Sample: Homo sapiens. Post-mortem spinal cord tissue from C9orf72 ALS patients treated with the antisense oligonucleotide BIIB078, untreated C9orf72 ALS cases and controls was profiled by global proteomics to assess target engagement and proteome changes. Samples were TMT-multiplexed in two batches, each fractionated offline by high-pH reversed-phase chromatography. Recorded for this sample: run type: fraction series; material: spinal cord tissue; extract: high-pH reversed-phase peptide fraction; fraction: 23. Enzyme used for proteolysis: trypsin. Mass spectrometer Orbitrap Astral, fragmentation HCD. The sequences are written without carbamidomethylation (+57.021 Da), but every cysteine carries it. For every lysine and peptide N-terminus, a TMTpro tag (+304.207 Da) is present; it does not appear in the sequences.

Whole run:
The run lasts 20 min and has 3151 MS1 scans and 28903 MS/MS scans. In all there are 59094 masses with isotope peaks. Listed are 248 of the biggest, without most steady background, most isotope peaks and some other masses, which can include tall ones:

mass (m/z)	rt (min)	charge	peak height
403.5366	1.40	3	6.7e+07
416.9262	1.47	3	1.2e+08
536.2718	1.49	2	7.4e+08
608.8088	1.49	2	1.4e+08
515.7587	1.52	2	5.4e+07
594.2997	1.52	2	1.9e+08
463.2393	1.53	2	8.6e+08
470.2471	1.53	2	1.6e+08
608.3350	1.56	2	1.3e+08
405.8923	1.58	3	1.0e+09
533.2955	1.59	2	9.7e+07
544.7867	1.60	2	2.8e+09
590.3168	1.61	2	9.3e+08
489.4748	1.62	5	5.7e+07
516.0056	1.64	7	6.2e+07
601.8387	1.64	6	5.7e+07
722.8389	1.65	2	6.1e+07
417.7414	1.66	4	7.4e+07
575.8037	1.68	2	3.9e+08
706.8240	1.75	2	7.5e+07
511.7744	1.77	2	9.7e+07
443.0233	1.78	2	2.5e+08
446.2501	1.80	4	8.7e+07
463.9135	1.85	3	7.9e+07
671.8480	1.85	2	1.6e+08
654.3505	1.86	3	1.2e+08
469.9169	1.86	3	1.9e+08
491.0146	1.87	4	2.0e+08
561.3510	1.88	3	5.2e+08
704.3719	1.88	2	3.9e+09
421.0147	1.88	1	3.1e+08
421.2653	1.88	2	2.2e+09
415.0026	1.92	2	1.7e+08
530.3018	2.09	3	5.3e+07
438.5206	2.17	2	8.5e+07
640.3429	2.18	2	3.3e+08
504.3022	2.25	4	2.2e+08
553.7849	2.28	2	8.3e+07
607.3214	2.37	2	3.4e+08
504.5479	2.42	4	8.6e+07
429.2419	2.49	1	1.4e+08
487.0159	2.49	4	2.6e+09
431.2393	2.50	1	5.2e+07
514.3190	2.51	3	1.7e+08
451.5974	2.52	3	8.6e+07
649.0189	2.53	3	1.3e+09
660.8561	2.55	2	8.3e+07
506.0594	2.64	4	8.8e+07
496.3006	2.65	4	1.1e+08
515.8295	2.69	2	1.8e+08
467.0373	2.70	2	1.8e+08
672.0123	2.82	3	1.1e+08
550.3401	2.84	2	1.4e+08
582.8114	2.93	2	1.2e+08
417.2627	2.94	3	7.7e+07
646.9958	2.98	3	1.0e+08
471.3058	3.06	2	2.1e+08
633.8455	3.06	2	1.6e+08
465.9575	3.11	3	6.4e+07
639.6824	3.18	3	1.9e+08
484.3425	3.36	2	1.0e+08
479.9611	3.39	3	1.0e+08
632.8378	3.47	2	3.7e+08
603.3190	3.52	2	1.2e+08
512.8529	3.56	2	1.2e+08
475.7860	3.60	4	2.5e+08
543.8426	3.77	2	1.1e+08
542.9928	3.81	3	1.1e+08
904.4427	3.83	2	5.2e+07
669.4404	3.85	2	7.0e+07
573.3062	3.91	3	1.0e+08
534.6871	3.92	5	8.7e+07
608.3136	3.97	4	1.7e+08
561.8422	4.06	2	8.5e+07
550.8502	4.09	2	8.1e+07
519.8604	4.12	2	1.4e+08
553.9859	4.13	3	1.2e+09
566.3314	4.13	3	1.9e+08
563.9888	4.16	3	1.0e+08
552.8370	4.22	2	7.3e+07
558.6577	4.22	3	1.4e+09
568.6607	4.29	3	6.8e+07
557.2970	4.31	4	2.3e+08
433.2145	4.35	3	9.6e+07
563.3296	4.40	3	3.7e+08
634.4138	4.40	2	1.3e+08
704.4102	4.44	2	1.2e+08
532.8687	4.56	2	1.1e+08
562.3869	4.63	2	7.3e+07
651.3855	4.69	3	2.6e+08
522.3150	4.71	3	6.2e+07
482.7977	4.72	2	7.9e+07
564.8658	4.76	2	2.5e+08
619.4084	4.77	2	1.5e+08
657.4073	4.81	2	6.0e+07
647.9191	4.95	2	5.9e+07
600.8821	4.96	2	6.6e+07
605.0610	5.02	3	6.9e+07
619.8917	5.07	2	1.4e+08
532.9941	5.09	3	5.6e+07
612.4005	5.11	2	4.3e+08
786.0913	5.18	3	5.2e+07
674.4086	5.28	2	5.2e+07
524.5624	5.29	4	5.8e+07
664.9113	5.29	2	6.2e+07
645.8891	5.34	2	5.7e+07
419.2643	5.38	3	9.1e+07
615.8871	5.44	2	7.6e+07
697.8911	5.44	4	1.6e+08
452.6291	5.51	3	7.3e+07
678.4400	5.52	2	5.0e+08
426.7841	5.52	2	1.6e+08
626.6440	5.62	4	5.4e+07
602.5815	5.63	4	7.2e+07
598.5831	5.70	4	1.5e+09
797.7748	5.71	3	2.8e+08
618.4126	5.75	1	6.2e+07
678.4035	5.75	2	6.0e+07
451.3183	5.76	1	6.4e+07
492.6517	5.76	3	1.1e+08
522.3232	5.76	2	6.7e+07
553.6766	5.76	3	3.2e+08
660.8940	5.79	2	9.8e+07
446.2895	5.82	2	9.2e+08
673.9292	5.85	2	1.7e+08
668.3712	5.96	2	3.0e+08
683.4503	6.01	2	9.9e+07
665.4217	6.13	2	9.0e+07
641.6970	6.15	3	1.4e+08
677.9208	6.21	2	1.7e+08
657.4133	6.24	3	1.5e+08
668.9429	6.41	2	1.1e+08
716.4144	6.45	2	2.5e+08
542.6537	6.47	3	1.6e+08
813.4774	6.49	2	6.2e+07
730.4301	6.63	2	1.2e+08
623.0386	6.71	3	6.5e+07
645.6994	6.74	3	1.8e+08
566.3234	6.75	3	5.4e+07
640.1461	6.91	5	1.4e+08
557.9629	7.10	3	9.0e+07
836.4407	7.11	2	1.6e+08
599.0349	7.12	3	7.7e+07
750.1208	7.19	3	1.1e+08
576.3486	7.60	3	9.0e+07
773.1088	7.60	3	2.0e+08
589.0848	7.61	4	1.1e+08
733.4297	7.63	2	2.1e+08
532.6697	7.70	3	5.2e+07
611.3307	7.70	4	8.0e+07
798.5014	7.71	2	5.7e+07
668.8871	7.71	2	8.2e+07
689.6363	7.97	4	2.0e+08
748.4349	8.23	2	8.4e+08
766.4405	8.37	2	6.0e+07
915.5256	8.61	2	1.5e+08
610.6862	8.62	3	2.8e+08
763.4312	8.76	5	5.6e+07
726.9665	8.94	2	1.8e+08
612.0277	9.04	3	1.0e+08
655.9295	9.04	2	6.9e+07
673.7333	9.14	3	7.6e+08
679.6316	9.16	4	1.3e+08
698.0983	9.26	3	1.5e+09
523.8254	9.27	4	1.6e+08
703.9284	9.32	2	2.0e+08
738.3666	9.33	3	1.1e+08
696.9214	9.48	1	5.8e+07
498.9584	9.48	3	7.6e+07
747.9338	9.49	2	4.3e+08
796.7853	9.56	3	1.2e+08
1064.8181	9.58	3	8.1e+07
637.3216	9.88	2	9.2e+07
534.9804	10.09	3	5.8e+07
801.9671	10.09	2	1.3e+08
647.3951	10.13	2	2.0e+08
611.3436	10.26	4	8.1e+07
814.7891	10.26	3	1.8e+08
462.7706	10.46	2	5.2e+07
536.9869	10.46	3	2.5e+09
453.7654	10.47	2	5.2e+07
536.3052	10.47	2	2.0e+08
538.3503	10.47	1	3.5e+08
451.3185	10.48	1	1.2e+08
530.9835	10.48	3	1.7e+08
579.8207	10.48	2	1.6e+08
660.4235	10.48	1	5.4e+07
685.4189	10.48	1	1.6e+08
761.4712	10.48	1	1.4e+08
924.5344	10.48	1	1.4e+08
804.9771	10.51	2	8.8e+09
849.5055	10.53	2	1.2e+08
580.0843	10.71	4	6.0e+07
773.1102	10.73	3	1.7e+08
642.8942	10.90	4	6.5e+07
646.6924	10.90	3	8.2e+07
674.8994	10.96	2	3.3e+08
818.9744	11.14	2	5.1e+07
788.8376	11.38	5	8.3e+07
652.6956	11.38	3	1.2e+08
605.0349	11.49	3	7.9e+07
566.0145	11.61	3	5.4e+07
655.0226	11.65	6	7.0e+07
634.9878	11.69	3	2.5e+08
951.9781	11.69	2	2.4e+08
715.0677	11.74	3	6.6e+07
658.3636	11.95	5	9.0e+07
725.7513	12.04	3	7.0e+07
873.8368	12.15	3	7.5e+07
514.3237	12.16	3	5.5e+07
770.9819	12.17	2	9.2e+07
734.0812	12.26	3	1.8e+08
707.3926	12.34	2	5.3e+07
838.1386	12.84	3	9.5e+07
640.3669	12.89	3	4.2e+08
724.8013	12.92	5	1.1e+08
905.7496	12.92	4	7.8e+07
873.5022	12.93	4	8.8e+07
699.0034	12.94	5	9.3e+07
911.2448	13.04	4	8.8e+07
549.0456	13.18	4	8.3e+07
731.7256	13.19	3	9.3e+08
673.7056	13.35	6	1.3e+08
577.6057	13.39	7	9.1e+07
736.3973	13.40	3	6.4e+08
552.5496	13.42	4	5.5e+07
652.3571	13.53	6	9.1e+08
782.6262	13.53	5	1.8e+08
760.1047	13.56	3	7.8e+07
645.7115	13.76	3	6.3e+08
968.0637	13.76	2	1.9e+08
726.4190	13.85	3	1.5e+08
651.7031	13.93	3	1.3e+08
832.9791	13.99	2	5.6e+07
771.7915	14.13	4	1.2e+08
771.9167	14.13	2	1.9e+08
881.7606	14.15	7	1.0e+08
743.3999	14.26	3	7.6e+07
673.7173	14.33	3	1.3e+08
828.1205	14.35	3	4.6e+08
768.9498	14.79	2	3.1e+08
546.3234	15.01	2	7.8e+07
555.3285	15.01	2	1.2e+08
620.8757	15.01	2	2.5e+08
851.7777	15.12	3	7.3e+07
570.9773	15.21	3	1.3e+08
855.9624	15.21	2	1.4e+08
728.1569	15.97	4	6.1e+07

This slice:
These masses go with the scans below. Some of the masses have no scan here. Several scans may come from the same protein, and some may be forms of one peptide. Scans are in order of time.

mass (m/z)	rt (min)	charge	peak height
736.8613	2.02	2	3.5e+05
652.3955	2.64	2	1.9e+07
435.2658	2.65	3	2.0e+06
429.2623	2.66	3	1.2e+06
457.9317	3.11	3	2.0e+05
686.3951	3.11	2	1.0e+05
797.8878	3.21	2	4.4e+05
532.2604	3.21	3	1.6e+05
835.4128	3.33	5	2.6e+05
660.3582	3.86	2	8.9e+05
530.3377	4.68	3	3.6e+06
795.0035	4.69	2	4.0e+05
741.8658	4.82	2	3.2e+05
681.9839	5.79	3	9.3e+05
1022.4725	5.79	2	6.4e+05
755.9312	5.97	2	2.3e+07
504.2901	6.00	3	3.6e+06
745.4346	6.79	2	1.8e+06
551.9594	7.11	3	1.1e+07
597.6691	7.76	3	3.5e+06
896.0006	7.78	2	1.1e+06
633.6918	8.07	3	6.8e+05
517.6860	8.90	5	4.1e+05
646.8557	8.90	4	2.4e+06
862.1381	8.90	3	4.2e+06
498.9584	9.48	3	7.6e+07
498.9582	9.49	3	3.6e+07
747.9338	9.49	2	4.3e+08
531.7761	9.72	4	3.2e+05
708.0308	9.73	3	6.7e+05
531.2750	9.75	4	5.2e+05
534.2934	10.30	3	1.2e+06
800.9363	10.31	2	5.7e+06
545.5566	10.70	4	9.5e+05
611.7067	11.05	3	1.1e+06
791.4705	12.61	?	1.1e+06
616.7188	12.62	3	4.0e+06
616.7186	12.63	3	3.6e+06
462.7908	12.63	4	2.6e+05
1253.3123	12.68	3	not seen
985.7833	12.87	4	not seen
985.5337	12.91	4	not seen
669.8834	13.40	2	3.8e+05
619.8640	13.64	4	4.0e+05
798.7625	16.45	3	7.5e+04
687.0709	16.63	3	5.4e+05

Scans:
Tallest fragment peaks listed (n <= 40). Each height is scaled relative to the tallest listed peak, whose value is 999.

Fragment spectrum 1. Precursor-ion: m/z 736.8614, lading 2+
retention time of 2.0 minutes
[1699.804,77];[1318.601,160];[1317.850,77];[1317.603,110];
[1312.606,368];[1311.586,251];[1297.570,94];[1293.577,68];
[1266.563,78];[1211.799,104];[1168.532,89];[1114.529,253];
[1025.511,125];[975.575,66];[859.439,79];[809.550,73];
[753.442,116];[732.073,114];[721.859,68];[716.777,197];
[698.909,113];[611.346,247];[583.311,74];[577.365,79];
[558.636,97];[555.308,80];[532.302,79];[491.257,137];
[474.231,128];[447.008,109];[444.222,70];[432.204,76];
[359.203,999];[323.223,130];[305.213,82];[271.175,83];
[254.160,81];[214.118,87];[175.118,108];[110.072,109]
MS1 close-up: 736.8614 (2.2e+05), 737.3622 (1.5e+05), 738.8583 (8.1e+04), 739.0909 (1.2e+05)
Ranking:
- DYVSTEDSPR - 90%
Explained peaks: 175.118 [y1], 254.160 [y2-18], 305.213 [tag ion], 359.203 [y3], 474.231 [y4], 555.308 [a2], 583.311 [b2], 1114.529 [b7]

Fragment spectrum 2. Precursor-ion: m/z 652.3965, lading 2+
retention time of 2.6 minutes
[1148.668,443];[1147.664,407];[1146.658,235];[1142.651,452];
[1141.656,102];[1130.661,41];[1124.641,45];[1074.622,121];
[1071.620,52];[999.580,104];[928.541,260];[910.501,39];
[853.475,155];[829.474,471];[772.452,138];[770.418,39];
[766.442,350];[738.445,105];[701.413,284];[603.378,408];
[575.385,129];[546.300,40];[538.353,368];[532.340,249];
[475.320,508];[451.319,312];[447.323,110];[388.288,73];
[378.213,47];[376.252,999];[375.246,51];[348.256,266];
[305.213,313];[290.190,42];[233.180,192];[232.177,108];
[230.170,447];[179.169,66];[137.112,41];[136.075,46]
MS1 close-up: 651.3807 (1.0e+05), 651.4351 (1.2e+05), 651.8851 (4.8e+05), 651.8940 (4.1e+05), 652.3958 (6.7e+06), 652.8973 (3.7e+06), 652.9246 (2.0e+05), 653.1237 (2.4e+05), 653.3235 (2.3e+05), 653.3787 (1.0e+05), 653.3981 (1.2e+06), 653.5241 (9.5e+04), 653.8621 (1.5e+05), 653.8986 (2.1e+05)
Ranking:
- AVGAYSK - 99%
Explained peaks: 136.075 [imm(Y)], 305.213 [tag ion], 348.256 [a1], 376.252 [b1], 378.213 [y4-17(2+)], 447.323 [a2], 451.319 [y1], 475.320 [b2], 532.340 [b3], 538.353 [y2], 575.385 [a4], 603.378 [b4], 701.413 [y3], 738.445 [a5], 766.442 [b5], 772.452 [y4], 829.474 [y5], 853.475 [b6], 928.541 [y6]

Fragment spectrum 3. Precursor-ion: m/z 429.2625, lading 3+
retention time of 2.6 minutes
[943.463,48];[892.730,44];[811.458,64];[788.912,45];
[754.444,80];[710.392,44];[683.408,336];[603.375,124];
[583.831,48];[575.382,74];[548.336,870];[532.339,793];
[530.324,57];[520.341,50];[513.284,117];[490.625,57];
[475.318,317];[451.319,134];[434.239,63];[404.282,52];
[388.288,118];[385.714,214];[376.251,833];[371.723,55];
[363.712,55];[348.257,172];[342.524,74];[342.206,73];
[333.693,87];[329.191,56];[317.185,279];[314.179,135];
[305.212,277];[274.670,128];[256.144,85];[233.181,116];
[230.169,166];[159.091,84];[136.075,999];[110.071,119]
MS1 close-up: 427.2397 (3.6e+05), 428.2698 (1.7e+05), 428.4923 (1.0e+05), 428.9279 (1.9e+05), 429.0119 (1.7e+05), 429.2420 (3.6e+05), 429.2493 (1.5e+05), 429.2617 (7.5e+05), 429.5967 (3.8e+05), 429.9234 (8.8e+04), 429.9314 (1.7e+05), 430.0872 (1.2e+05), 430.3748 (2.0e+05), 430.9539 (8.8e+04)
Compared with scan 2, the neutral mass is about 18.01 Da lighter. Recurring here: that scan's b1, b2, b3, b4 and y1. Shifted by that mass: that scan's y2 to 520.341, y3 to 683.408, y4 to 754.444, y5 to 811.458.
Ranking:
- AVGAYS(-18.01)K - 90%
Explained peaks: 136.075 [imm(Y)], 305.212 [tag ion], 333.693 [y3-17(2+)], 342.206 [y3(2+)], 348.257 [a1], 376.251 [b1], 451.319 [y1], 475.318 [b2], 520.341 [y2], 532.339 [b3], 575.382 [a4], 603.375 [b4], 683.408 [y3], 754.444 [y4], 811.458 [y5]

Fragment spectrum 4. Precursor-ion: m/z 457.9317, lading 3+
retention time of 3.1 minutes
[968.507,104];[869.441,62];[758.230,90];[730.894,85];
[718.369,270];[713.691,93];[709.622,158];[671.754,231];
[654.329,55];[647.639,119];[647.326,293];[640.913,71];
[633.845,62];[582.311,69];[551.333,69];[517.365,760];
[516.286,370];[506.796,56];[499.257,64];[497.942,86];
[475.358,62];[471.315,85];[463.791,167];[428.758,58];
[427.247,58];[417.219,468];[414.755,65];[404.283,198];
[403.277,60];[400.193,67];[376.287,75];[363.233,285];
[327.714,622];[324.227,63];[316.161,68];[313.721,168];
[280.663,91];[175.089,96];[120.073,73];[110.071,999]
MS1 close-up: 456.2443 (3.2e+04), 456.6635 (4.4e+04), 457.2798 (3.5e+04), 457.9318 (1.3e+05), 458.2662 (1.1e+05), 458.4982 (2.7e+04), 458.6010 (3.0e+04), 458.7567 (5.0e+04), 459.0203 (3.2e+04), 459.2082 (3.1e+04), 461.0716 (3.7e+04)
Ranking:
- VLHAMVGAGGR - 99%
Explained peaks: 110.071 [imm(H)], 327.714 [b3(2+)], 363.233 [b4(2+)], 376.287 [a1], 400.193 [y5-17], 404.283 [b1], 417.219 [y5], 428.758 [b5(2+)], 499.257 [y6-17], 506.796 [b7(2+)], 516.286 [y6], 517.365 [b2], 647.326 [y7], 718.369 [y8], 968.507 [y10]

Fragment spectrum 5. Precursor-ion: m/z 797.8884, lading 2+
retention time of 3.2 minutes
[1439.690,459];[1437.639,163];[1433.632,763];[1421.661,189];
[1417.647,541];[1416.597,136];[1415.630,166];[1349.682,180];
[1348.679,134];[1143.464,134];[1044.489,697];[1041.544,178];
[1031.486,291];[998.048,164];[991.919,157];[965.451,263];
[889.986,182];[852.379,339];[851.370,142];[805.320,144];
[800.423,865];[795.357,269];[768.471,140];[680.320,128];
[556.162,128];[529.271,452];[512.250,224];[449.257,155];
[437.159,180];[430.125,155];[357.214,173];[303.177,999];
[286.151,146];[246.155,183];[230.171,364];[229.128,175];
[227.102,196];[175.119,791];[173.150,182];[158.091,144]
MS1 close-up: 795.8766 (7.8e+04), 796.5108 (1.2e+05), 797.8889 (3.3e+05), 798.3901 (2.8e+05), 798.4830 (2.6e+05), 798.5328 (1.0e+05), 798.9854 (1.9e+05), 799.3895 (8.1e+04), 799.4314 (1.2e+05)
Ranking:
- MN(+0.98)EDGLTPEQR - 98%
Explained peaks: 158.091 [y1-17], 175.119 [y1], 227.102 [int. PE], 286.151 [y2-17], 303.177 [y2], 512.250 [y4-17], 529.271 [y4], 680.320 [b3], 795.357 [b4], 800.423 [y7], 852.379 [b5], 965.451 [b6], 1044.489 [y9]

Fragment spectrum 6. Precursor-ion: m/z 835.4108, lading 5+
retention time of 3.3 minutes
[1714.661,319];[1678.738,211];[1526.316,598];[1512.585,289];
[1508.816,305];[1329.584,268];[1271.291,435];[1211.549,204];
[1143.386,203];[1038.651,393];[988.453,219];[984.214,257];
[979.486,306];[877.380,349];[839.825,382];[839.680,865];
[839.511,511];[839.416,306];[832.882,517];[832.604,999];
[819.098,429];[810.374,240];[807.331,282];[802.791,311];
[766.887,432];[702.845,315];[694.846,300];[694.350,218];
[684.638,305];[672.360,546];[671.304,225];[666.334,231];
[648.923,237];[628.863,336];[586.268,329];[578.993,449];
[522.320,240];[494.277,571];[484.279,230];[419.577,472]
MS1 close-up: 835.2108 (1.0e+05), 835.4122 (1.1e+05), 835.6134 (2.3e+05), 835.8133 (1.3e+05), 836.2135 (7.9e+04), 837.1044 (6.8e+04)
Ranking: unassigned

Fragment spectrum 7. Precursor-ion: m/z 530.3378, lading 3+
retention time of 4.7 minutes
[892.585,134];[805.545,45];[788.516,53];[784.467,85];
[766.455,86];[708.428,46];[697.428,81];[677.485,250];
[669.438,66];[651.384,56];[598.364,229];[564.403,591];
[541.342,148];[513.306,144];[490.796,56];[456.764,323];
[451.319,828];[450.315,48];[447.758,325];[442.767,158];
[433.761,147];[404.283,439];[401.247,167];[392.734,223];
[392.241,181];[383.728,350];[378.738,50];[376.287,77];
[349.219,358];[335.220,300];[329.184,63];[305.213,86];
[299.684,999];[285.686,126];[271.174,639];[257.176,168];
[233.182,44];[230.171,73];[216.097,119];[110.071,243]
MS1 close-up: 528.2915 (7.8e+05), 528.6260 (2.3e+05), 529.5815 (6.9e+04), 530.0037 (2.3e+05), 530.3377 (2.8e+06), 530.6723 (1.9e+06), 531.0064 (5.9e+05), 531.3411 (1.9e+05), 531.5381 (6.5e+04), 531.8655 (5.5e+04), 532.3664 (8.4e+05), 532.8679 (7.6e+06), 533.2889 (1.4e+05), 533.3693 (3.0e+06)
Ranking:
- VHGVSQLIK - 99%
Explained peaks: 110.071 [imm(H)], 216.097 [int. SQ], 271.174 [b2(2+)], 299.684 [b3(2+)], 305.213 [tag ion], 329.184 [int. SQL], 349.219 [b4(2+)], 376.287 [a1], 383.728 [b5-18(2+)], 392.734 [b5(2+)], 404.283 [b1], 447.758 [b6-18(2+)], 451.319 [y1], 456.764 [b6(2+)], 513.306 [b7(2+)], 541.342 [b2], 564.403 [y2], 598.364 [b3], 669.438 [a4], 677.485 [y3], 697.428 [b4], 766.455 [b5-18], 784.467 [b5], 788.516 [y4-17], 805.545 [y4], 892.585 [y5]

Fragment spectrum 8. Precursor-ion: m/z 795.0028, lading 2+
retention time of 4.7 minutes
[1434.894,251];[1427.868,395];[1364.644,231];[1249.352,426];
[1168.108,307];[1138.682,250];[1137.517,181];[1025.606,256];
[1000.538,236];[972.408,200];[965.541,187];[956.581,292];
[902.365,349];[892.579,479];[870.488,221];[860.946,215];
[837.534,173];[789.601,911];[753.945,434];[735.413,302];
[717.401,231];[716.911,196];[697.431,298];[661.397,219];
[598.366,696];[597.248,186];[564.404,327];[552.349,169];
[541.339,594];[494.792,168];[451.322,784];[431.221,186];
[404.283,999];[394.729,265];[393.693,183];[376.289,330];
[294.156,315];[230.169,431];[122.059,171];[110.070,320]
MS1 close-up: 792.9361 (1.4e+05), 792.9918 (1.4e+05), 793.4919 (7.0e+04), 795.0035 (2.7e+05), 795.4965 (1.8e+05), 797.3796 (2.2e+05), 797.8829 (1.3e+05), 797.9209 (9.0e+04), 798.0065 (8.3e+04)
The same neutral mass as scan 7, at another charge and at about the same time. Recurring here: that scan's b1, b2, b3, b4, y1, y2 and y5.
Ranking:
- VHGVSQLIK - 99%
Explained peaks: 110.070 [imm(H)], 294.156 [int. HGV], 376.289 [a1], 404.283 [b1], 451.322 [y1], 541.339 [b2], 564.404 [y2], 598.366 [b3], 697.431 [b4], 892.579 [y5], 1025.606 [b7], 1138.682 [b8]

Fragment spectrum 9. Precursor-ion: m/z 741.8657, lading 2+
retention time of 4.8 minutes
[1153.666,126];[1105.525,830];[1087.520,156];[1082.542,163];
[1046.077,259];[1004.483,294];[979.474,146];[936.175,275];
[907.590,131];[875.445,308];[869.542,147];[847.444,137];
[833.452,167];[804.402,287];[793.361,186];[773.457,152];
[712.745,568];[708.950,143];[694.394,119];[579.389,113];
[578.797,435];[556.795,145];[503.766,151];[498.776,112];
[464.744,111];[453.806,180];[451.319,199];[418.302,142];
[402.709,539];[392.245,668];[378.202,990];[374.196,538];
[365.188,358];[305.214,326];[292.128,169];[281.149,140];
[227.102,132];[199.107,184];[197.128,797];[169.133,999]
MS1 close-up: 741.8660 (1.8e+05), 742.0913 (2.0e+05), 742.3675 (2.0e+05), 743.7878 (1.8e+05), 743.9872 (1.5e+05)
Ranking:
- SPEEGAETPVY - 99%
Explained peaks: 281.149 [y2], 305.214 [tag ion], 378.202 [y3], 392.245 [b1], 804.402 [b5], 847.444 [a6], 875.445 [b6], 1004.483 [b7], 1087.520 [b8-18], 1105.525 [b8]

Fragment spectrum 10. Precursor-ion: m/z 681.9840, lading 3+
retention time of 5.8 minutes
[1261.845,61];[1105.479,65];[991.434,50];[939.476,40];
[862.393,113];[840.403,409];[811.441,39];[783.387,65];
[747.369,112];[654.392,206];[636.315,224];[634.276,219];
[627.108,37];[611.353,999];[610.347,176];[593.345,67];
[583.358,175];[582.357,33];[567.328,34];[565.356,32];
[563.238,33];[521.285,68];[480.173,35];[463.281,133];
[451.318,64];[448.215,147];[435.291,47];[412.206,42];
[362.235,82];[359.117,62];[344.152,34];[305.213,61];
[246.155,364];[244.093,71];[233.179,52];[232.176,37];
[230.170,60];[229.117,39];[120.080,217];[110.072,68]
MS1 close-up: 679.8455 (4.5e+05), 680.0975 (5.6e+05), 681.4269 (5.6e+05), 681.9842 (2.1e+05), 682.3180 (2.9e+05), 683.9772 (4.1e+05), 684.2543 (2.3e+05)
Ranking:
- SEDFGVNEDLADSDAR - 99%
Explained peaks: 120.080 [imm(F)], 229.117 [int. DL], 244.093 [int. NE], 246.155 [y2], 305.213 [tag ion], 344.152 [y3-17], 359.117 [int. NED], 448.215 [y4], 521.285 [b2], 563.238 [y5], 634.276 [y6], 636.315 [b3], 747.369 [y7], 783.387 [b4], 840.403 [b5], 862.393 [y8], 939.476 [b6], 991.434 [y9], 1105.479 [y10]

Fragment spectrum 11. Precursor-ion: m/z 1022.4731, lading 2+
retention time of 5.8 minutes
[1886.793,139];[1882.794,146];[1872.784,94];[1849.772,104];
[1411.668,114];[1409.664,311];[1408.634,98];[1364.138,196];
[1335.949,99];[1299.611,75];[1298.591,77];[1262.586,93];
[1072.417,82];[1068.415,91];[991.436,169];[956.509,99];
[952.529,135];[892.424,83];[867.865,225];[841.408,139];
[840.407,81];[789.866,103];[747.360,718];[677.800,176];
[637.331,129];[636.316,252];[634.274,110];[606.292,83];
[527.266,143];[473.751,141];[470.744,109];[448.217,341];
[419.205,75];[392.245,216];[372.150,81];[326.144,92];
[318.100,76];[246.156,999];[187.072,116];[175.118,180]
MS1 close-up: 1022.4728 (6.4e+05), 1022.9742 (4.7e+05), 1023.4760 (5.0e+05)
Same neutral mass as scan 10, in a different charge state and at about the same time. Shared peaks include scan 10's b3, b5, y2, y4, y6, y7 and y9.
Ranking:
- SEDFGVNEDLADSDAR - 99%
Explained peaks: 175.118 [y1], 187.072 [int. AD], 246.156 [y2], 392.245 [b1], 448.217 [y4], 634.274 [y6], 636.316 [b3], 747.360 [y7], 840.407 [b5], 991.436 [y9], 1408.634 [y13]

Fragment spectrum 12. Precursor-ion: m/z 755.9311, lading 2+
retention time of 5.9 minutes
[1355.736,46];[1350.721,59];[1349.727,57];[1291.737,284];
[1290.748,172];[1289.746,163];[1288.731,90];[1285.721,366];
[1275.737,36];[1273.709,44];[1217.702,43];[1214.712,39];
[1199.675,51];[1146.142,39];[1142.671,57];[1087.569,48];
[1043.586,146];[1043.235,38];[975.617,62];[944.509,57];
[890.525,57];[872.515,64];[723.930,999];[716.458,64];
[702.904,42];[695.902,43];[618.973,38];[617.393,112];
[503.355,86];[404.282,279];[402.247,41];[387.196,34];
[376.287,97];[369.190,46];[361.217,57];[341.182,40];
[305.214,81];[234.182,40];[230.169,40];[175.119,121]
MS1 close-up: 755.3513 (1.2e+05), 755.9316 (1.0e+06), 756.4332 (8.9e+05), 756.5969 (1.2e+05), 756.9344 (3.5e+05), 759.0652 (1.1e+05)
Ranking:
- VVNVSSIM(+15.99)SVR - 99%
Explained peaks: 175.119 [y1], 305.214 [tag ion], 361.217 [y3], 376.287 [a1], 404.282 [b1], 503.355 [b2], 617.393 [b3], 716.458 [b4], 723.930 [precursor-64(2+)], 872.515 [b6-18], 890.525 [b6], 944.509 [y9-64], 1043.586 [y10-64]

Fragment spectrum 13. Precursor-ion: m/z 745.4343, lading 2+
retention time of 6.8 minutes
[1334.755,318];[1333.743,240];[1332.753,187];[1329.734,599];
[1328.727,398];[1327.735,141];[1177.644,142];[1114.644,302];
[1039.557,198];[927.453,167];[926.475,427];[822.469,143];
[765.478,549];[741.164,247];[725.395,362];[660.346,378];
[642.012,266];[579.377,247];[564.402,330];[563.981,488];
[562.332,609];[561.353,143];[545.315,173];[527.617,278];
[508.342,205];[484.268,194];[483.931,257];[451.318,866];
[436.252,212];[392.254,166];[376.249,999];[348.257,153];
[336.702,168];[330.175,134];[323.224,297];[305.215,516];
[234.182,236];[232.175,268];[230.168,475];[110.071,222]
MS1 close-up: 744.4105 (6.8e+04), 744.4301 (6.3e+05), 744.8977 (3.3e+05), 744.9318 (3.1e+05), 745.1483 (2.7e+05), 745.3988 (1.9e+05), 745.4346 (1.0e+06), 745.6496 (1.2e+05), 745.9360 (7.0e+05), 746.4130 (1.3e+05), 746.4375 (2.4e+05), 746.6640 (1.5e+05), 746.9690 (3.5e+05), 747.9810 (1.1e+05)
Ranking:
- AWYSNIK - 95%
Explained peaks: 305.215 [tag ion], 348.257 [a1], 376.249 [b1], 451.318 [y1], 562.332 [b2], 564.402 [y2], 725.395 [b3], 765.478 [y4], 926.475 [b5], 1039.557 [b6]

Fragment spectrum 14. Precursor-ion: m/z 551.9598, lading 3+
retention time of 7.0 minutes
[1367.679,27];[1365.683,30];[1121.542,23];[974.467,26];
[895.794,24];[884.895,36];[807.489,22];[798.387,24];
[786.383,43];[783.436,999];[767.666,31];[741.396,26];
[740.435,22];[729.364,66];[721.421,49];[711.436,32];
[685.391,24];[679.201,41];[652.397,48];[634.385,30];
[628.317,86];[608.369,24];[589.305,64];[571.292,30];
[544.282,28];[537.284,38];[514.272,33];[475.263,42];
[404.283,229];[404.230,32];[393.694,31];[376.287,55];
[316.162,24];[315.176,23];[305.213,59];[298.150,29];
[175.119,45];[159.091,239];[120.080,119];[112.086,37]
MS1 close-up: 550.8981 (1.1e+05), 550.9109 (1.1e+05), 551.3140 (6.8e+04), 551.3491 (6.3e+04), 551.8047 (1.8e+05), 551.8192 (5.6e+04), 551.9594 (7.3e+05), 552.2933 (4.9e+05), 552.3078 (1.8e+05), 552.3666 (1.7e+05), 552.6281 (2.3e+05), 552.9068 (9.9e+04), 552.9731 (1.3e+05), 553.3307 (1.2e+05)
Ranking:
- VFTSWT(-18.01)GGGAAASR - 45%
- VFTSWTGGGAAAS(-18.01)R - 10%
- VFTS(-18.01)WTGGGAAASR - 5%
The site of the modification is ambiguous.
Explained peaks (top candidate): 112.086 [imm(R-17)], 120.080 [imm(F)], 159.091 [imm(W)], 175.119 [y1], 305.213 [tag ion], 315.176 [y3-18], 316.162 [y3-17], 376.287 [a1], 404.283 [b1], 475.263 [y5], 514.272 [y6-18], 571.292 [y7-18], 589.305 [y7], 628.317 [y8-18], 634.385 [b3-18], 652.397 [b3], 721.421 [b4-18], 729.364 [y9]

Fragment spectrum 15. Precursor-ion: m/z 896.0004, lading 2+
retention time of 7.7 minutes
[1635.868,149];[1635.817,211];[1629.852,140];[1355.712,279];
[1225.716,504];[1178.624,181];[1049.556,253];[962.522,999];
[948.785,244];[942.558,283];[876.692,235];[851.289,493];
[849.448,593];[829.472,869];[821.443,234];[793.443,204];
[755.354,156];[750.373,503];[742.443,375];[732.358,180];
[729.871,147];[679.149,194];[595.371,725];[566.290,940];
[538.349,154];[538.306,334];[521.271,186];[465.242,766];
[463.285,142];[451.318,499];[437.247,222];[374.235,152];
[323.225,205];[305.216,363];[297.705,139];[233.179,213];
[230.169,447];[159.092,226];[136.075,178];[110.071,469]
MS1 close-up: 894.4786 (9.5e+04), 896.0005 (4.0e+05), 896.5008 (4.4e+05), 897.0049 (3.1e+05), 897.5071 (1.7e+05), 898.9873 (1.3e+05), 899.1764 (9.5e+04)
Ranking:
- CTPSVISFGSK - 99%
Explained peaks: 437.247 [a1], 451.318 [y1], 465.242 [b1], 538.349 [y2], 566.290 [b2], 595.371 [y3], 732.358 [b4-18], 742.443 [y4], 750.373 [b4], 821.443 [a5], 829.472 [y5], 849.448 [b5], 942.558 [y6], 962.522 [b6], 1049.556 [b7], 1178.624 [b8-18], 1225.716 [y9]

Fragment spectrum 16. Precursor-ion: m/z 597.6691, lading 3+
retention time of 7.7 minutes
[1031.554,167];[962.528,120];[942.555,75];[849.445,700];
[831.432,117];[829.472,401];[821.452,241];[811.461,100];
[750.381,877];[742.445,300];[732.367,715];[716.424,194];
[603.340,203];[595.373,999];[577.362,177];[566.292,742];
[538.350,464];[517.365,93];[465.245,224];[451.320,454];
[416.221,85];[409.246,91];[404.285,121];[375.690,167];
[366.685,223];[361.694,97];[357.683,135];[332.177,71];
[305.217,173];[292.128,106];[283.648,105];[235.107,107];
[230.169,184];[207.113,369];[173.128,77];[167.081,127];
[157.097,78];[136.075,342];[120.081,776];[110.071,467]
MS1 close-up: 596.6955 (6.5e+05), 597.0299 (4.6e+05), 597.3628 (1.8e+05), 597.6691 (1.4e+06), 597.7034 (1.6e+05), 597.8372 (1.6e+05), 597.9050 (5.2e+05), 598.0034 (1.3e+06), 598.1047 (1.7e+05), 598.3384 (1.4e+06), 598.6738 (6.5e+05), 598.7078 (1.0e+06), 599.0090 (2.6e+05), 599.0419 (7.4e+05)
Same neutral mass as scan 15, at another charge and at about the same time. The peaks in common include scan 15's b5, b6, y1, y2, y3, y4, y5 and y6.
Ranking:
- CTPSVISFGSK - 99%
Explained peaks: 120.081 [imm(F)], 207.113 [int. SF-28], 235.107 [int. SF], 292.128 [int. SFG], 451.320 [y1], 465.245 [b1], 538.350 [y2], 566.292 [b2], 577.362 [y3-18], 595.373 [y3], 732.367 [b4-18], 742.445 [y4], 750.381 [b4], 811.461 [y5-18], 821.452 [a5], 829.472 [y5], 831.432 [b5-18], 849.445 [b5], 942.555 [y6], 962.528 [b6], 1031.554 [b7-18]

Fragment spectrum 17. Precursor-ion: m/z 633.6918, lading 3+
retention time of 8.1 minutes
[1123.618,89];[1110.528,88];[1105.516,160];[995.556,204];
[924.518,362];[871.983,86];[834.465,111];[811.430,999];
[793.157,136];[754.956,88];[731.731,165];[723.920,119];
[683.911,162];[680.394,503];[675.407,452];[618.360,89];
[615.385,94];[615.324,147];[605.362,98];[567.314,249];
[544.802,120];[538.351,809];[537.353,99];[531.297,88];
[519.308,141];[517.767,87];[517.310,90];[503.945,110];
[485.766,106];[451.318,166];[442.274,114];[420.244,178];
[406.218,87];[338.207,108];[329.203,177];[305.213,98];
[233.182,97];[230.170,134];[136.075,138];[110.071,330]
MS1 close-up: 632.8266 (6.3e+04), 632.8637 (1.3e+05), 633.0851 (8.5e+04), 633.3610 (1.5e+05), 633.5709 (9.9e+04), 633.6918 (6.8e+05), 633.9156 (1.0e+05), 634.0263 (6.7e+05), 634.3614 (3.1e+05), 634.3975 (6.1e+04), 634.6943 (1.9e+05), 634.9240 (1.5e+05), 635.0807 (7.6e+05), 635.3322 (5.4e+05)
Ranking:
- DFLMLAQTHSK - 99%
Explained peaks: 110.071 [imm(H)], 305.213 [tag ion], 329.203 [y3-18(2+)], 338.207 [y3(2+)], 420.244 [b1], 451.318 [y1], 538.351 [y2], 567.314 [b2], 675.407 [y3], 680.394 [b3], 811.430 [b4], 924.518 [b5], 995.556 [b6], 1123.618 [b7]

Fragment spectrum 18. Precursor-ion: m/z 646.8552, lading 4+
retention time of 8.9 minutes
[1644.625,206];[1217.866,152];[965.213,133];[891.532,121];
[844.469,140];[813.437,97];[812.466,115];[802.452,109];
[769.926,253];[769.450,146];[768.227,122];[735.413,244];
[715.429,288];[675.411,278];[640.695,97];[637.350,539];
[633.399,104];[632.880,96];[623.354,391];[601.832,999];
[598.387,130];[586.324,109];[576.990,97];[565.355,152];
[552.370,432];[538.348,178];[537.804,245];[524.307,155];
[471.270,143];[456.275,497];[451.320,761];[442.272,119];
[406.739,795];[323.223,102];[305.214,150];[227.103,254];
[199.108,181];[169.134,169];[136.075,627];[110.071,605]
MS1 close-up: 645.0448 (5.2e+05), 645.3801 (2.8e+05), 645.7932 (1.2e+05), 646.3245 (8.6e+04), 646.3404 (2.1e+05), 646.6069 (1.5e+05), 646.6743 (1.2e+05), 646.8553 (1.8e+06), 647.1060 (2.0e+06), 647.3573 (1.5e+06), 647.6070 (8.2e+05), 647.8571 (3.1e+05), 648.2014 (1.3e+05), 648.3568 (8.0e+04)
Ranking:
- LWAHVYAGAPVSSPEYTK - 99%
Explained peaks: 110.071 [imm(H)], 136.075 [imm(Y)], 199.108 [int. PE-28], 227.103 [int. PE], 305.214 [tag ion], 406.739 [b4(2+)], 451.320 [y1], 456.275 [b5(2+)], 471.270 [y5(2+)], 537.804 [b6(2+)], 552.370 [y2], 601.832 [b8(2+)], 637.350 [b9(2+)], 675.411 [b3], 715.429 [y3], 735.413 [b11(2+)], 769.926 [b12-18(2+)], 812.466 [b4], 813.437 [b13-18(2+)], 844.469 [y4]

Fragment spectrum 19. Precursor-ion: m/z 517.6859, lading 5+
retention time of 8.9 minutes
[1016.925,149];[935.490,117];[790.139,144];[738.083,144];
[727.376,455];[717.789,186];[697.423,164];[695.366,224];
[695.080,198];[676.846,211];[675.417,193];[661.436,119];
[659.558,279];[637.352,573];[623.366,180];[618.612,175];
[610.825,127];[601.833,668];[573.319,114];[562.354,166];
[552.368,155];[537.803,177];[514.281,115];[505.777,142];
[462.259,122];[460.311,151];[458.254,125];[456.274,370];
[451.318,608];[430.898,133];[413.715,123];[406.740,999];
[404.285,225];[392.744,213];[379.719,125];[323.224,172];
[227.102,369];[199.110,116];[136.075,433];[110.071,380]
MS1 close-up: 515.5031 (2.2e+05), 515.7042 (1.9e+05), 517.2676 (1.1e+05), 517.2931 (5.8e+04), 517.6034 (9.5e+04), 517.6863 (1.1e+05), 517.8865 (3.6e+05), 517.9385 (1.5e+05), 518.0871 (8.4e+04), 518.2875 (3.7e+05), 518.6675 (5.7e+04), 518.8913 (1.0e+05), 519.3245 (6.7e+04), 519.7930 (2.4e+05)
Same neutral mass as scan 18, in a different charge state and at about the same time. The peaks in common include that scan's b3, b4(2+), b5(2+), b6(2+), b8(2+), b9(2+), y1 and y2.
Ranking:
- LWAHVYAGAPVSSPEYTK - 99%
Explained peaks: 110.071 [imm(H)], 136.075 [imm(Y)], 227.102 [int. PE], 406.740 [b4(2+)], 451.318 [y1], 456.274 [b5(2+)], 462.259 [y5-18(2+)], 505.777 [y6-18(2+)], 514.281 [precursor-17(5+)], 537.803 [b6(2+)], 552.368 [y2], 573.319 [b7(2+)], 601.833 [b8(2+)], 637.352 [b9(2+)], 675.417 [b3], 697.423 [y3-18], 935.490 [b15(2+)]

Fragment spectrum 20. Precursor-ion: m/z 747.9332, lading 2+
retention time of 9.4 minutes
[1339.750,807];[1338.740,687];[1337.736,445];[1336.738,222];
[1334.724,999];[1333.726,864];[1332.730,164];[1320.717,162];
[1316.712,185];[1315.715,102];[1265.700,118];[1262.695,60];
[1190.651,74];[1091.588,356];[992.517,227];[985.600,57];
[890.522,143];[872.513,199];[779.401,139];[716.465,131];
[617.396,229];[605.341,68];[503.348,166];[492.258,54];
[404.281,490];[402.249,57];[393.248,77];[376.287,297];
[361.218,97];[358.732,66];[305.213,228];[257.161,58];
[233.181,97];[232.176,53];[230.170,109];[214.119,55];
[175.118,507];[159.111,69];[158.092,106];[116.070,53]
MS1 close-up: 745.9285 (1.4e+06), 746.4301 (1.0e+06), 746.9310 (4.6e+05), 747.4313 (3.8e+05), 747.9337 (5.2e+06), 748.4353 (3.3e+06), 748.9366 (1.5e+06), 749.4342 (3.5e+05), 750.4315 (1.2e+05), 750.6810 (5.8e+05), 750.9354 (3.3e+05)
Relative to scan 12, the neutral mass is about 16.00 Da lighter. Shared peaks include that scan's b1, b2, b3, b4, b6, y1 and y3.
Ranking:
- VVNVSSIMSVR - 99%
Explained peaks: 158.092 [y1-17], 175.118 [y1], 257.161 [y2-17], 305.213 [tag ion], 361.218 [y3], 376.287 [a1], 404.281 [b1], 492.258 [y4], 503.348 [b2], 605.341 [y5], 617.396 [b3], 716.465 [b4], 779.401 [y7], 872.513 [b6-18], 890.522 [b6], 985.600 [b7-18], 992.517 [y9], 1091.588 [y10]

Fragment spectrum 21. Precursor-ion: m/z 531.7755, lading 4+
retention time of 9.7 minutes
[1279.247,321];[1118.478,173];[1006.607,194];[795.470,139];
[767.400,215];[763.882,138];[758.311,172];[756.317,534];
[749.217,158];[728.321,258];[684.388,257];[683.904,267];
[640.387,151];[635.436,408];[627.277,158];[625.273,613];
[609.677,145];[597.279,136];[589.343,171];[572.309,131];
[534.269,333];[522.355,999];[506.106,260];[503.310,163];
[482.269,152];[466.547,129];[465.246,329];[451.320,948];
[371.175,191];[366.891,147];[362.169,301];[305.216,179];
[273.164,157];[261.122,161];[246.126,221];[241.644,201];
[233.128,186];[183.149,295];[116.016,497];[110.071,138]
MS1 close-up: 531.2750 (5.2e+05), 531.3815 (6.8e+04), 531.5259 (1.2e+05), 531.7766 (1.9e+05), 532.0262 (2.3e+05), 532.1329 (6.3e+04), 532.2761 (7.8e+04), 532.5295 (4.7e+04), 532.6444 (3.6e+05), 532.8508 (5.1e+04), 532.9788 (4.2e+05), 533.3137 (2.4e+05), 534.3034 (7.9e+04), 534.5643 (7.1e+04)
Ranking:
- CCMPYTPICIAK picked at isotope +2 - 99%
Explained peaks: 233.128 [int. PY-28], 261.122 [int. PY], 305.216 [tag ion], 362.169 [int. PYT], 371.175 [int. PIC], 451.320 [y1], 465.246 [b1], 503.310 [y6(2+)], 522.355 [y2], 572.309 [int. PYTPI], 597.279 [a2], 625.273 [b2], 635.436 [y3], 683.904 [y9(2+)], 728.321 [a3], 756.317 [b3], 795.470 [y4]

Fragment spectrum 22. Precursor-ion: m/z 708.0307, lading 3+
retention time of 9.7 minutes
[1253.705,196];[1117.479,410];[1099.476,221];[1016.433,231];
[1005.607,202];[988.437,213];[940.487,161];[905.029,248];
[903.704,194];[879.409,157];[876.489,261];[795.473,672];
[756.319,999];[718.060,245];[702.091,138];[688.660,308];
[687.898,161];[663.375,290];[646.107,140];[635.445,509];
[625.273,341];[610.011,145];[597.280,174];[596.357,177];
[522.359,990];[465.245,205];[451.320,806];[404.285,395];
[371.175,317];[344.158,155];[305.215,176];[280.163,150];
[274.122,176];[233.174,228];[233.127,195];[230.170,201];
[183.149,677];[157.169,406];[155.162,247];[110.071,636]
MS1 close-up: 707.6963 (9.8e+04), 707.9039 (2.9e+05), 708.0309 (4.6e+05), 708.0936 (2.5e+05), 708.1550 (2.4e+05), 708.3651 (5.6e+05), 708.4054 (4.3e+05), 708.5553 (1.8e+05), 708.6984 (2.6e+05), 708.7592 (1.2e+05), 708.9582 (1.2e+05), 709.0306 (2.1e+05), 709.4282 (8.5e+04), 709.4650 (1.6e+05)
Ranking:
- CCMPYTPICIAK - 99%
Explained peaks: 274.122 [int. IC], 305.215 [tag ion], 371.175 [int. PIC], 451.320 [y1], 465.245 [b1], 522.359 [y2], 597.280 [a2], 625.273 [b2], 635.445 [y3], 756.319 [b3], 795.473 [y4], 988.437 [a5], 1005.607 [y6], 1016.433 [b5], 1099.476 [b6-18], 1117.479 [b6]

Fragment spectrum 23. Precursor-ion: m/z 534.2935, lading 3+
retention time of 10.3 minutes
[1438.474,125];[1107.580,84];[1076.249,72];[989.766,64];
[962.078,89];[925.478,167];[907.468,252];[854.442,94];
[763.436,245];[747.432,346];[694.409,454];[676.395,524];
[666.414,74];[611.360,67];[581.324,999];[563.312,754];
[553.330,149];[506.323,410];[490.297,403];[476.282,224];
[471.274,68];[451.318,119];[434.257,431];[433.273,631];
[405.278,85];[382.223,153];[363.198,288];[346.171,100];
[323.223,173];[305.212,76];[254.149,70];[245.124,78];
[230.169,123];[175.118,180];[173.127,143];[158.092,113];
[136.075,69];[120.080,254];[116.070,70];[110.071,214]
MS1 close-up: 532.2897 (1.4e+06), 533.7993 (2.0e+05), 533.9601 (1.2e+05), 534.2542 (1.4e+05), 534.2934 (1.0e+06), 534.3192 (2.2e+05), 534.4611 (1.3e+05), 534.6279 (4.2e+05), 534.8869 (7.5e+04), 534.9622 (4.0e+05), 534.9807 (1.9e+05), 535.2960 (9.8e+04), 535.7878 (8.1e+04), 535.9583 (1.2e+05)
Ranking:
- EFICALSITSR - 99%
Explained peaks: 120.080 [imm(F)], 158.092 [y1-17], 175.118 [y1], 245.124 [y2-17], 305.212 [tag ion], 346.171 [y3-17], 363.198 [y3], 434.257 [b1], 476.282 [y4], 553.330 [a2], 563.312 [y5], 581.324 [b2], 666.414 [a3], 676.395 [y6], 694.409 [b3], 747.432 [y7], 854.442 [b4], 907.468 [y8], 925.478 [b5], 1107.580 [b7-18]

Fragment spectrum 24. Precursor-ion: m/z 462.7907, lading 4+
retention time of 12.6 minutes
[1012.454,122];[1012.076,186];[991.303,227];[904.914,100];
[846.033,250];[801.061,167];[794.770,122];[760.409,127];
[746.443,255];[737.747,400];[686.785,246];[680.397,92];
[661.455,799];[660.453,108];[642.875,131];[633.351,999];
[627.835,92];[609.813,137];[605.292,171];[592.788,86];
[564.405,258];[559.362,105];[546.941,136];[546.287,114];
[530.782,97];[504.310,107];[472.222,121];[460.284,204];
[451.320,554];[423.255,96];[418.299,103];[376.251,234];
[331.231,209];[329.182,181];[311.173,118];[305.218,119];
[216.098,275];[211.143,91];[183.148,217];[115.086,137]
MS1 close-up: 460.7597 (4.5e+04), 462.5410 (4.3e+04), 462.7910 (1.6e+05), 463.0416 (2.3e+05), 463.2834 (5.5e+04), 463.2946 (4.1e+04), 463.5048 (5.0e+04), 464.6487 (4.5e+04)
Ranking:
- AQEILSQLPIK - 99%
Explained peaks: 183.148 [int. LP-28], 211.143 [int. LP], 216.098 [int. SQ], 311.173 [int. LSQ-18], 329.182 [int. LSQ], 331.231 [y3(2+)], 376.251 [b1], 451.320 [y1], 504.310 [b2], 564.405 [y2], 633.351 [b3], 661.455 [y3]

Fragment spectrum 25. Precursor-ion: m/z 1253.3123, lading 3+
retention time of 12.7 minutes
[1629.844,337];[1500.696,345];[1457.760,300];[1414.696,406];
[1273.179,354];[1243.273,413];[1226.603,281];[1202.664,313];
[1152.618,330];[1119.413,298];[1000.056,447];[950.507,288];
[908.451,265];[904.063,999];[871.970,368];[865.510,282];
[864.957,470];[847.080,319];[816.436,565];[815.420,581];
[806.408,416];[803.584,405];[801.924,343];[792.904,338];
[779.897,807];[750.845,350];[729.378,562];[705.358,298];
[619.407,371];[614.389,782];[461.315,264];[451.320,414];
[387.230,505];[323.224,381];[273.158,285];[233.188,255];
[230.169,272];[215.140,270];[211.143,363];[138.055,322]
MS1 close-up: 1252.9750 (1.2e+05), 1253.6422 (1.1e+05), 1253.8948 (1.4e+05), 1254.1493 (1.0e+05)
Ranking:
- RPEFFTFGGNTAVLTPLSPSASENCSAYK picked at isotope +1 - 90%
Explained peaks: 451.320 [y1], 461.315 [b1], 614.389 [y2], 729.378 [b10(2+)], 750.845 [y11-17(2+)], 779.897 [b11(2+)], 806.408 [b12-18(2+)], 815.420 [b12(2+)], 864.957 [b13(2+)], 1457.760 [b10], 1500.696 [y11-17], 1629.844 [b12]

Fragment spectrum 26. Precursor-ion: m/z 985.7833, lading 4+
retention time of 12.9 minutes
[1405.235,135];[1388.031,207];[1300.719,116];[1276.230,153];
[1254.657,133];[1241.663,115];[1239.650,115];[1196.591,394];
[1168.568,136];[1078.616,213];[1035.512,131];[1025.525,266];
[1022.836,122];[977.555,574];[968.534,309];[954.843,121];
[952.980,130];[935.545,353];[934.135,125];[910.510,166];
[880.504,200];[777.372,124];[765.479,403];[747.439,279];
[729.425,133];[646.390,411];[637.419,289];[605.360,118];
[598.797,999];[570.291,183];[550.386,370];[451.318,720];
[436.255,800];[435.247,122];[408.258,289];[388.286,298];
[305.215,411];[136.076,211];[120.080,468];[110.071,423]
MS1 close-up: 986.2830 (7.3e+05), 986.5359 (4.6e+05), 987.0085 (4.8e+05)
Ranking:
- MPITYDNGFLFIHTDKPVYTPDQSVK picked at isotope +1 - 99%
Explained peaks: 110.071 [imm(H)], 120.080 [imm(F)], 136.076 [imm(Y)], 305.215 [tag ion], 408.258 [a1], 436.255 [b1], 451.318 [y1], 550.386 [y2], 637.419 [y3], 646.390 [b3], 729.425 [b4-18], 747.439 [b4], 765.479 [y4], 880.504 [y5], 910.510 [b5], 935.545 [y11(2+)], 977.555 [y6], 1025.525 [b6], 1035.512 [b15(2+)], 1078.616 [y7], 1196.591 [b8], 1241.663 [y8]

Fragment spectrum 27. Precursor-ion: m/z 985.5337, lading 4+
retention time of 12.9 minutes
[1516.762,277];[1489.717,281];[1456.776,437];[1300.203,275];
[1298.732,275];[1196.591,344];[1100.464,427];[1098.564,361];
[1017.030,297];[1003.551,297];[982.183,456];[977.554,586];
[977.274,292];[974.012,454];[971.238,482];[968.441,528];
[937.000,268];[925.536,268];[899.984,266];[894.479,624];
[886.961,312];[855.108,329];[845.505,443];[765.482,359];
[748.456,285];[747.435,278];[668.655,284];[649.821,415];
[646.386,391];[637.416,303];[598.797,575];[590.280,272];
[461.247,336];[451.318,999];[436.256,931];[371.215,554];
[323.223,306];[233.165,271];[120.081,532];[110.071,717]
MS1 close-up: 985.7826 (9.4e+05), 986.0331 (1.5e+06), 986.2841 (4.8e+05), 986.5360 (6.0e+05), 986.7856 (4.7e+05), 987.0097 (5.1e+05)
Ranking:
- MPITYDNGFLFIHTDKPVYTPDQSVK - 90%
Explained peaks: 110.071 [imm(H)], 120.081 [imm(F)], 436.256 [b1], 451.318 [y1], 590.280 [int. PITYD], 637.416 [y3], 646.386 [b3], 747.435 [b4], 748.456 [y4-17], 765.482 [y4], 977.554 [y6], 1098.564 [y23(3+)], 1196.591 [b8], 1298.732 [y17(2+)], 1300.203 [b17(2+)]

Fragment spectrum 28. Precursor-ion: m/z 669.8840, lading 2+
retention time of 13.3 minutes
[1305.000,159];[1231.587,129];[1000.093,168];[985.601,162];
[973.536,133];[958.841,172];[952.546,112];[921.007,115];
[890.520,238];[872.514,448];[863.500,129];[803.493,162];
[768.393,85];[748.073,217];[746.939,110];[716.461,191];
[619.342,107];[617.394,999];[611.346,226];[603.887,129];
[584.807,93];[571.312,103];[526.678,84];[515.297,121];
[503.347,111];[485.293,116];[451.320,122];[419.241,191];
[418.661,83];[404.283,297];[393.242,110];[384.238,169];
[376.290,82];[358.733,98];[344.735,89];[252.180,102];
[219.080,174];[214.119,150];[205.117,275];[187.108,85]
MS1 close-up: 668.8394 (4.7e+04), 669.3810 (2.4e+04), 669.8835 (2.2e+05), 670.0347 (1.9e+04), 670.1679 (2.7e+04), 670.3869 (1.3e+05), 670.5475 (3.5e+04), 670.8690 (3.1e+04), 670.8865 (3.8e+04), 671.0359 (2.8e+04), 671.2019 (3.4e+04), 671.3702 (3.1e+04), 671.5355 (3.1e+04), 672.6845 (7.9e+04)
Relative to scan 20, this peptide measures about 156.10 Da lighter. The peaks in common include scan 20's b1, b2, b3, b4 and b6. Shifted by that mass: that scan's y3 to 205.117 (y2 here).
Ranking:
- VVNVSSIMSV - 99%
Explained peaks: 187.108 [y2-18], 205.117 [y2], 214.119 [int. VN], 219.080 [int. MS], 376.290 [a1], 404.283 [b1], 503.347 [b2], 617.394 [b3], 716.461 [b4], 803.493 [b5], 872.514 [b6-18], 890.520 [b6], 985.601 [b7-18]

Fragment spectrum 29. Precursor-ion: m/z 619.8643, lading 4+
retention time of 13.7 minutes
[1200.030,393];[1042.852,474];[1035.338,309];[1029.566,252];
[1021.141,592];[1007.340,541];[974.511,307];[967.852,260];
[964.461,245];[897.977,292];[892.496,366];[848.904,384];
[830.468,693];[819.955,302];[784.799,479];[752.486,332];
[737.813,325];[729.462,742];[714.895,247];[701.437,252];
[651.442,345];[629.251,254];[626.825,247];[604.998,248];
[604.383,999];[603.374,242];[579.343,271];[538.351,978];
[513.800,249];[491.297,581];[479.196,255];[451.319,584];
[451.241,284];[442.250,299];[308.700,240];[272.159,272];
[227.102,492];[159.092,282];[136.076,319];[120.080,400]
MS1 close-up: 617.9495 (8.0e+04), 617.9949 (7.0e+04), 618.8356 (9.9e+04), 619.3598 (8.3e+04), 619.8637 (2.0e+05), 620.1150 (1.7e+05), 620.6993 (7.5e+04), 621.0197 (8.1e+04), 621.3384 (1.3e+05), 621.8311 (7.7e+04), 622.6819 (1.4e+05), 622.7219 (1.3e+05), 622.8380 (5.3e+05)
Ranking:
- WIPEAQILGGGQVATLSK - 99%
Explained peaks: 159.092 [imm(W)], 272.159 [int. VAT], 451.319 [y1], 491.297 [b1], 538.351 [y2], 604.383 [b2], 651.442 [y3], 701.437 [b3], 752.486 [y4], 830.468 [b4], 1029.566 [b6]

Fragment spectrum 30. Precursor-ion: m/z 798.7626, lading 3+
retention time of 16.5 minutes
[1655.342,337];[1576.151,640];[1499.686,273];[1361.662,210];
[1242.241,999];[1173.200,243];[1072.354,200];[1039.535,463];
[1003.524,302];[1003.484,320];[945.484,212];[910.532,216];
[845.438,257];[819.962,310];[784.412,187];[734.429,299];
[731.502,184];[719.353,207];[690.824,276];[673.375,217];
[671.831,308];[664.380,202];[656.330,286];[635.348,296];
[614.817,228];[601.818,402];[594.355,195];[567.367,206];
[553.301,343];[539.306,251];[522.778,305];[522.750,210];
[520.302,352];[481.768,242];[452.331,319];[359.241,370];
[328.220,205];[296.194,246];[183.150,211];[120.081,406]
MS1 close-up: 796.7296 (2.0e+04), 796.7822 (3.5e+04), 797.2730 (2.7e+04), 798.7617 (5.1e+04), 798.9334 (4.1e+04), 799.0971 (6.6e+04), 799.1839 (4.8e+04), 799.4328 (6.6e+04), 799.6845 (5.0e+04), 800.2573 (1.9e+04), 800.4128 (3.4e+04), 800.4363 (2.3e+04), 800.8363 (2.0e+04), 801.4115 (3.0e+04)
Ranking:
- NTVLCNVVEQFLQADLAR - 60%
Explained peaks: 120.081 [imm(F)], 359.241 [y3], 520.302 [b2], 522.778 [y9-17(2+)], 656.330 [y6-17], 673.375 [y6]

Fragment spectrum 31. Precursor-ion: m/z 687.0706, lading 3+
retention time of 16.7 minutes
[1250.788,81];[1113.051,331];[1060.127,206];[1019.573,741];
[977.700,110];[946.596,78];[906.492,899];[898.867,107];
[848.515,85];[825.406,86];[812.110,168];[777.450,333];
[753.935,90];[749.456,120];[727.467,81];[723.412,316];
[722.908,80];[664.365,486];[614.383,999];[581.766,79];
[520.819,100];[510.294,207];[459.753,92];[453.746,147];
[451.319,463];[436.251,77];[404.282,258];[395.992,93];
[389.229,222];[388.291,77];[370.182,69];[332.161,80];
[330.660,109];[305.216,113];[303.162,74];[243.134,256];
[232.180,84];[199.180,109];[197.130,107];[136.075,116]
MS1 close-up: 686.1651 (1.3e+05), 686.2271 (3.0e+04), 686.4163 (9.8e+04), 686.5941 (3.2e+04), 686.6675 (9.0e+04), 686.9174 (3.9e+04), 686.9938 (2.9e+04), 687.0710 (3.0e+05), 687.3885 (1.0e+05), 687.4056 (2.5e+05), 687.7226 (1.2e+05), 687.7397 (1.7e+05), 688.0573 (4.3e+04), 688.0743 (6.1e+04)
Ranking:
- VEMLEIIEAIYK - 99%
Explained peaks: 136.075 [imm(Y)], 243.134 [int. LE], 305.216 [tag ion], 404.282 [b1], 451.319 [y1], 520.819 [y6(2+)], 614.383 [y2], 664.365 [b3], 727.467 [y3], 749.456 [a4], 777.450 [b4], 906.492 [b5], 1019.573 [b6]

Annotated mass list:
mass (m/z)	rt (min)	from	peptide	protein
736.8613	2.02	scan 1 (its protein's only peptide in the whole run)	DYVSTEDSPR	MYOM1 (rests on one peptide)
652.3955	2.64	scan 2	AVGAYSK	Protease 1 (P15636) of Achromobacter lyticus, a contaminant
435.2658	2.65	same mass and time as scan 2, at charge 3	AVGAYSK	Protease 1 (P15636) of Achromobacter lyticus, a contaminant
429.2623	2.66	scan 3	AVGAYS(-18.01)K	Protease 1 (P15636) of Achromobacter lyticus, a contaminant
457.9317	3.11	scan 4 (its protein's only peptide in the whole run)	VLHAMVGAGGR	KLHL26 (rests on one peptide)
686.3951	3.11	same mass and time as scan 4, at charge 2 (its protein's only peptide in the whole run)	VLHAMVGAGGR	KLHL26 (rests on one peptide)
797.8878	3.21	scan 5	MN(+0.98)EDGLTPEQR	VSNL1
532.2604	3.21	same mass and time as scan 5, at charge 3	MN(+0.98)EDGLTPEQR	VSNL1
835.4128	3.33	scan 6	unlabelled	-
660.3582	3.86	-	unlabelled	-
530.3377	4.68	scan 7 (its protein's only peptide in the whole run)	VHGVSQLIK	LCMT1 (rests on one peptide)
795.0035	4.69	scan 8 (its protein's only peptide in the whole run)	VHGVSQLIK	LCMT1 (rests on one peptide)
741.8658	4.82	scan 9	SPEEGAETPVY	CBR1
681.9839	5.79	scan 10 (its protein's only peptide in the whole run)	SEDFGVNEDLADSDAR	ANXA1 (rests on one peptide)
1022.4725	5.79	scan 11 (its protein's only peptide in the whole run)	SEDFGVNEDLADSDAR	ANXA1 (rests on one peptide)
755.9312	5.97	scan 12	VVNVSSIM(+15.99)SVR	CBR1
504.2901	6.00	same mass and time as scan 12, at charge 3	VVNVSSIM(+15.99)SVR	CBR1
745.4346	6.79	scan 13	AWYSNIK	TBC1D5
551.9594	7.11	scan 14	VFTSWT(-18.01)GGGAAASR (only a guess)	Protease 1 (P15636) of Achromobacter lyticus, a contaminant, if the peptide is right
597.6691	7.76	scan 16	CTPSVISFGSK	HSPH1
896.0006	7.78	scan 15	CTPSVISFGSK	HSPH1
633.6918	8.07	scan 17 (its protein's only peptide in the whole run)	DFLMLAQTHSK	OSBP (rests on one peptide)
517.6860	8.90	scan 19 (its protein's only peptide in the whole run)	LWAHVYAGAPVSSPEYTK	UBE2K (rests on one peptide)
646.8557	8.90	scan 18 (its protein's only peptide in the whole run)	LWAHVYAGAPVSSPEYTK	UBE2K (rests on one peptide)
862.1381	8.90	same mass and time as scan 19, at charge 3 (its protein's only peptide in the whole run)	LWAHVYAGAPVSSPEYTK	UBE2K (rests on one peptide)
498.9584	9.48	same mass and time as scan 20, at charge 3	VVNVSSIMSVR	CBR1
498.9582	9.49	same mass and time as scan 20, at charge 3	VVNVSSIMSVR	CBR1
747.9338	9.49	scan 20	VVNVSSIMSVR	CBR1
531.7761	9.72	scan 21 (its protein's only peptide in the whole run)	CCMPYTPICIAK picked at isotope +2	XPNPEP1 (rests on one peptide)
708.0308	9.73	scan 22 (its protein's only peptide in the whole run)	CCMPYTPICIAK	XPNPEP1 (rests on one peptide)
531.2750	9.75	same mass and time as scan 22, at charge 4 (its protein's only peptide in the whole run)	CCMPYTPICIAK	XPNPEP1 (rests on one peptide)
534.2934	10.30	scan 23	EFICALSITSR	VSNL1
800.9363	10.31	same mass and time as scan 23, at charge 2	EFICALSITSR	VSNL1
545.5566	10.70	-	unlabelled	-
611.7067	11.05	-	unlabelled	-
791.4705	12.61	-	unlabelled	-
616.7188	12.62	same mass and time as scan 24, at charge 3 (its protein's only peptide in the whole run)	AQEILSQLPIK	GLRX (rests on one peptide)
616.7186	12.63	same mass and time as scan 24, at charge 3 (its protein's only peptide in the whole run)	AQEILSQLPIK	GLRX (rests on one peptide)
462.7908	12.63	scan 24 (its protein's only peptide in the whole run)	AQEILSQLPIK	GLRX (rests on one peptide)
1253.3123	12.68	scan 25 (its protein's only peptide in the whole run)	RPEFFTFGGNTAVLTPLSPSASENCSAYK picked at isotope +1	TRAPPC8 (rests on one peptide)
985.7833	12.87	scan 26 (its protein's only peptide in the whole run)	MPITYDNGFLFIHTDKPVYTPDQSVK picked at isotope +1	C5 (rests on one peptide)
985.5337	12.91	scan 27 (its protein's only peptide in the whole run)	MPITYDNGFLFIHTDKPVYTPDQSVK	C5 (rests on one peptide)
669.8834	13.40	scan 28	VVNVSSIMSV	CBR1
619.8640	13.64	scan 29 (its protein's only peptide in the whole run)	WIPEAQILGGGQVATLSK	MTMR12 (rests on one peptide)
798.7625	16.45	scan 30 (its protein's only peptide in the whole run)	NTVLCNVVEQFLQADLAR (uncertain)	TRIM25, if the peptide is right (rests on one peptide)
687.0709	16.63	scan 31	VEMLEIIEAIYK	VSNL1

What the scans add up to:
- Scans 5, 23 and 31: 3 peptides of Visinin-like protein 1 (VSNL1, P62760). These scans cover residues 84-94, 119-130 and 140-150 of its 191 residues.
- Scans 9, 12, 20 and 28: 3 peptides of Carbonyl reductase [NADPH] 1 (CBR1, P16152). These scans cover residues 135-145 and 243-253 of its 277 residues.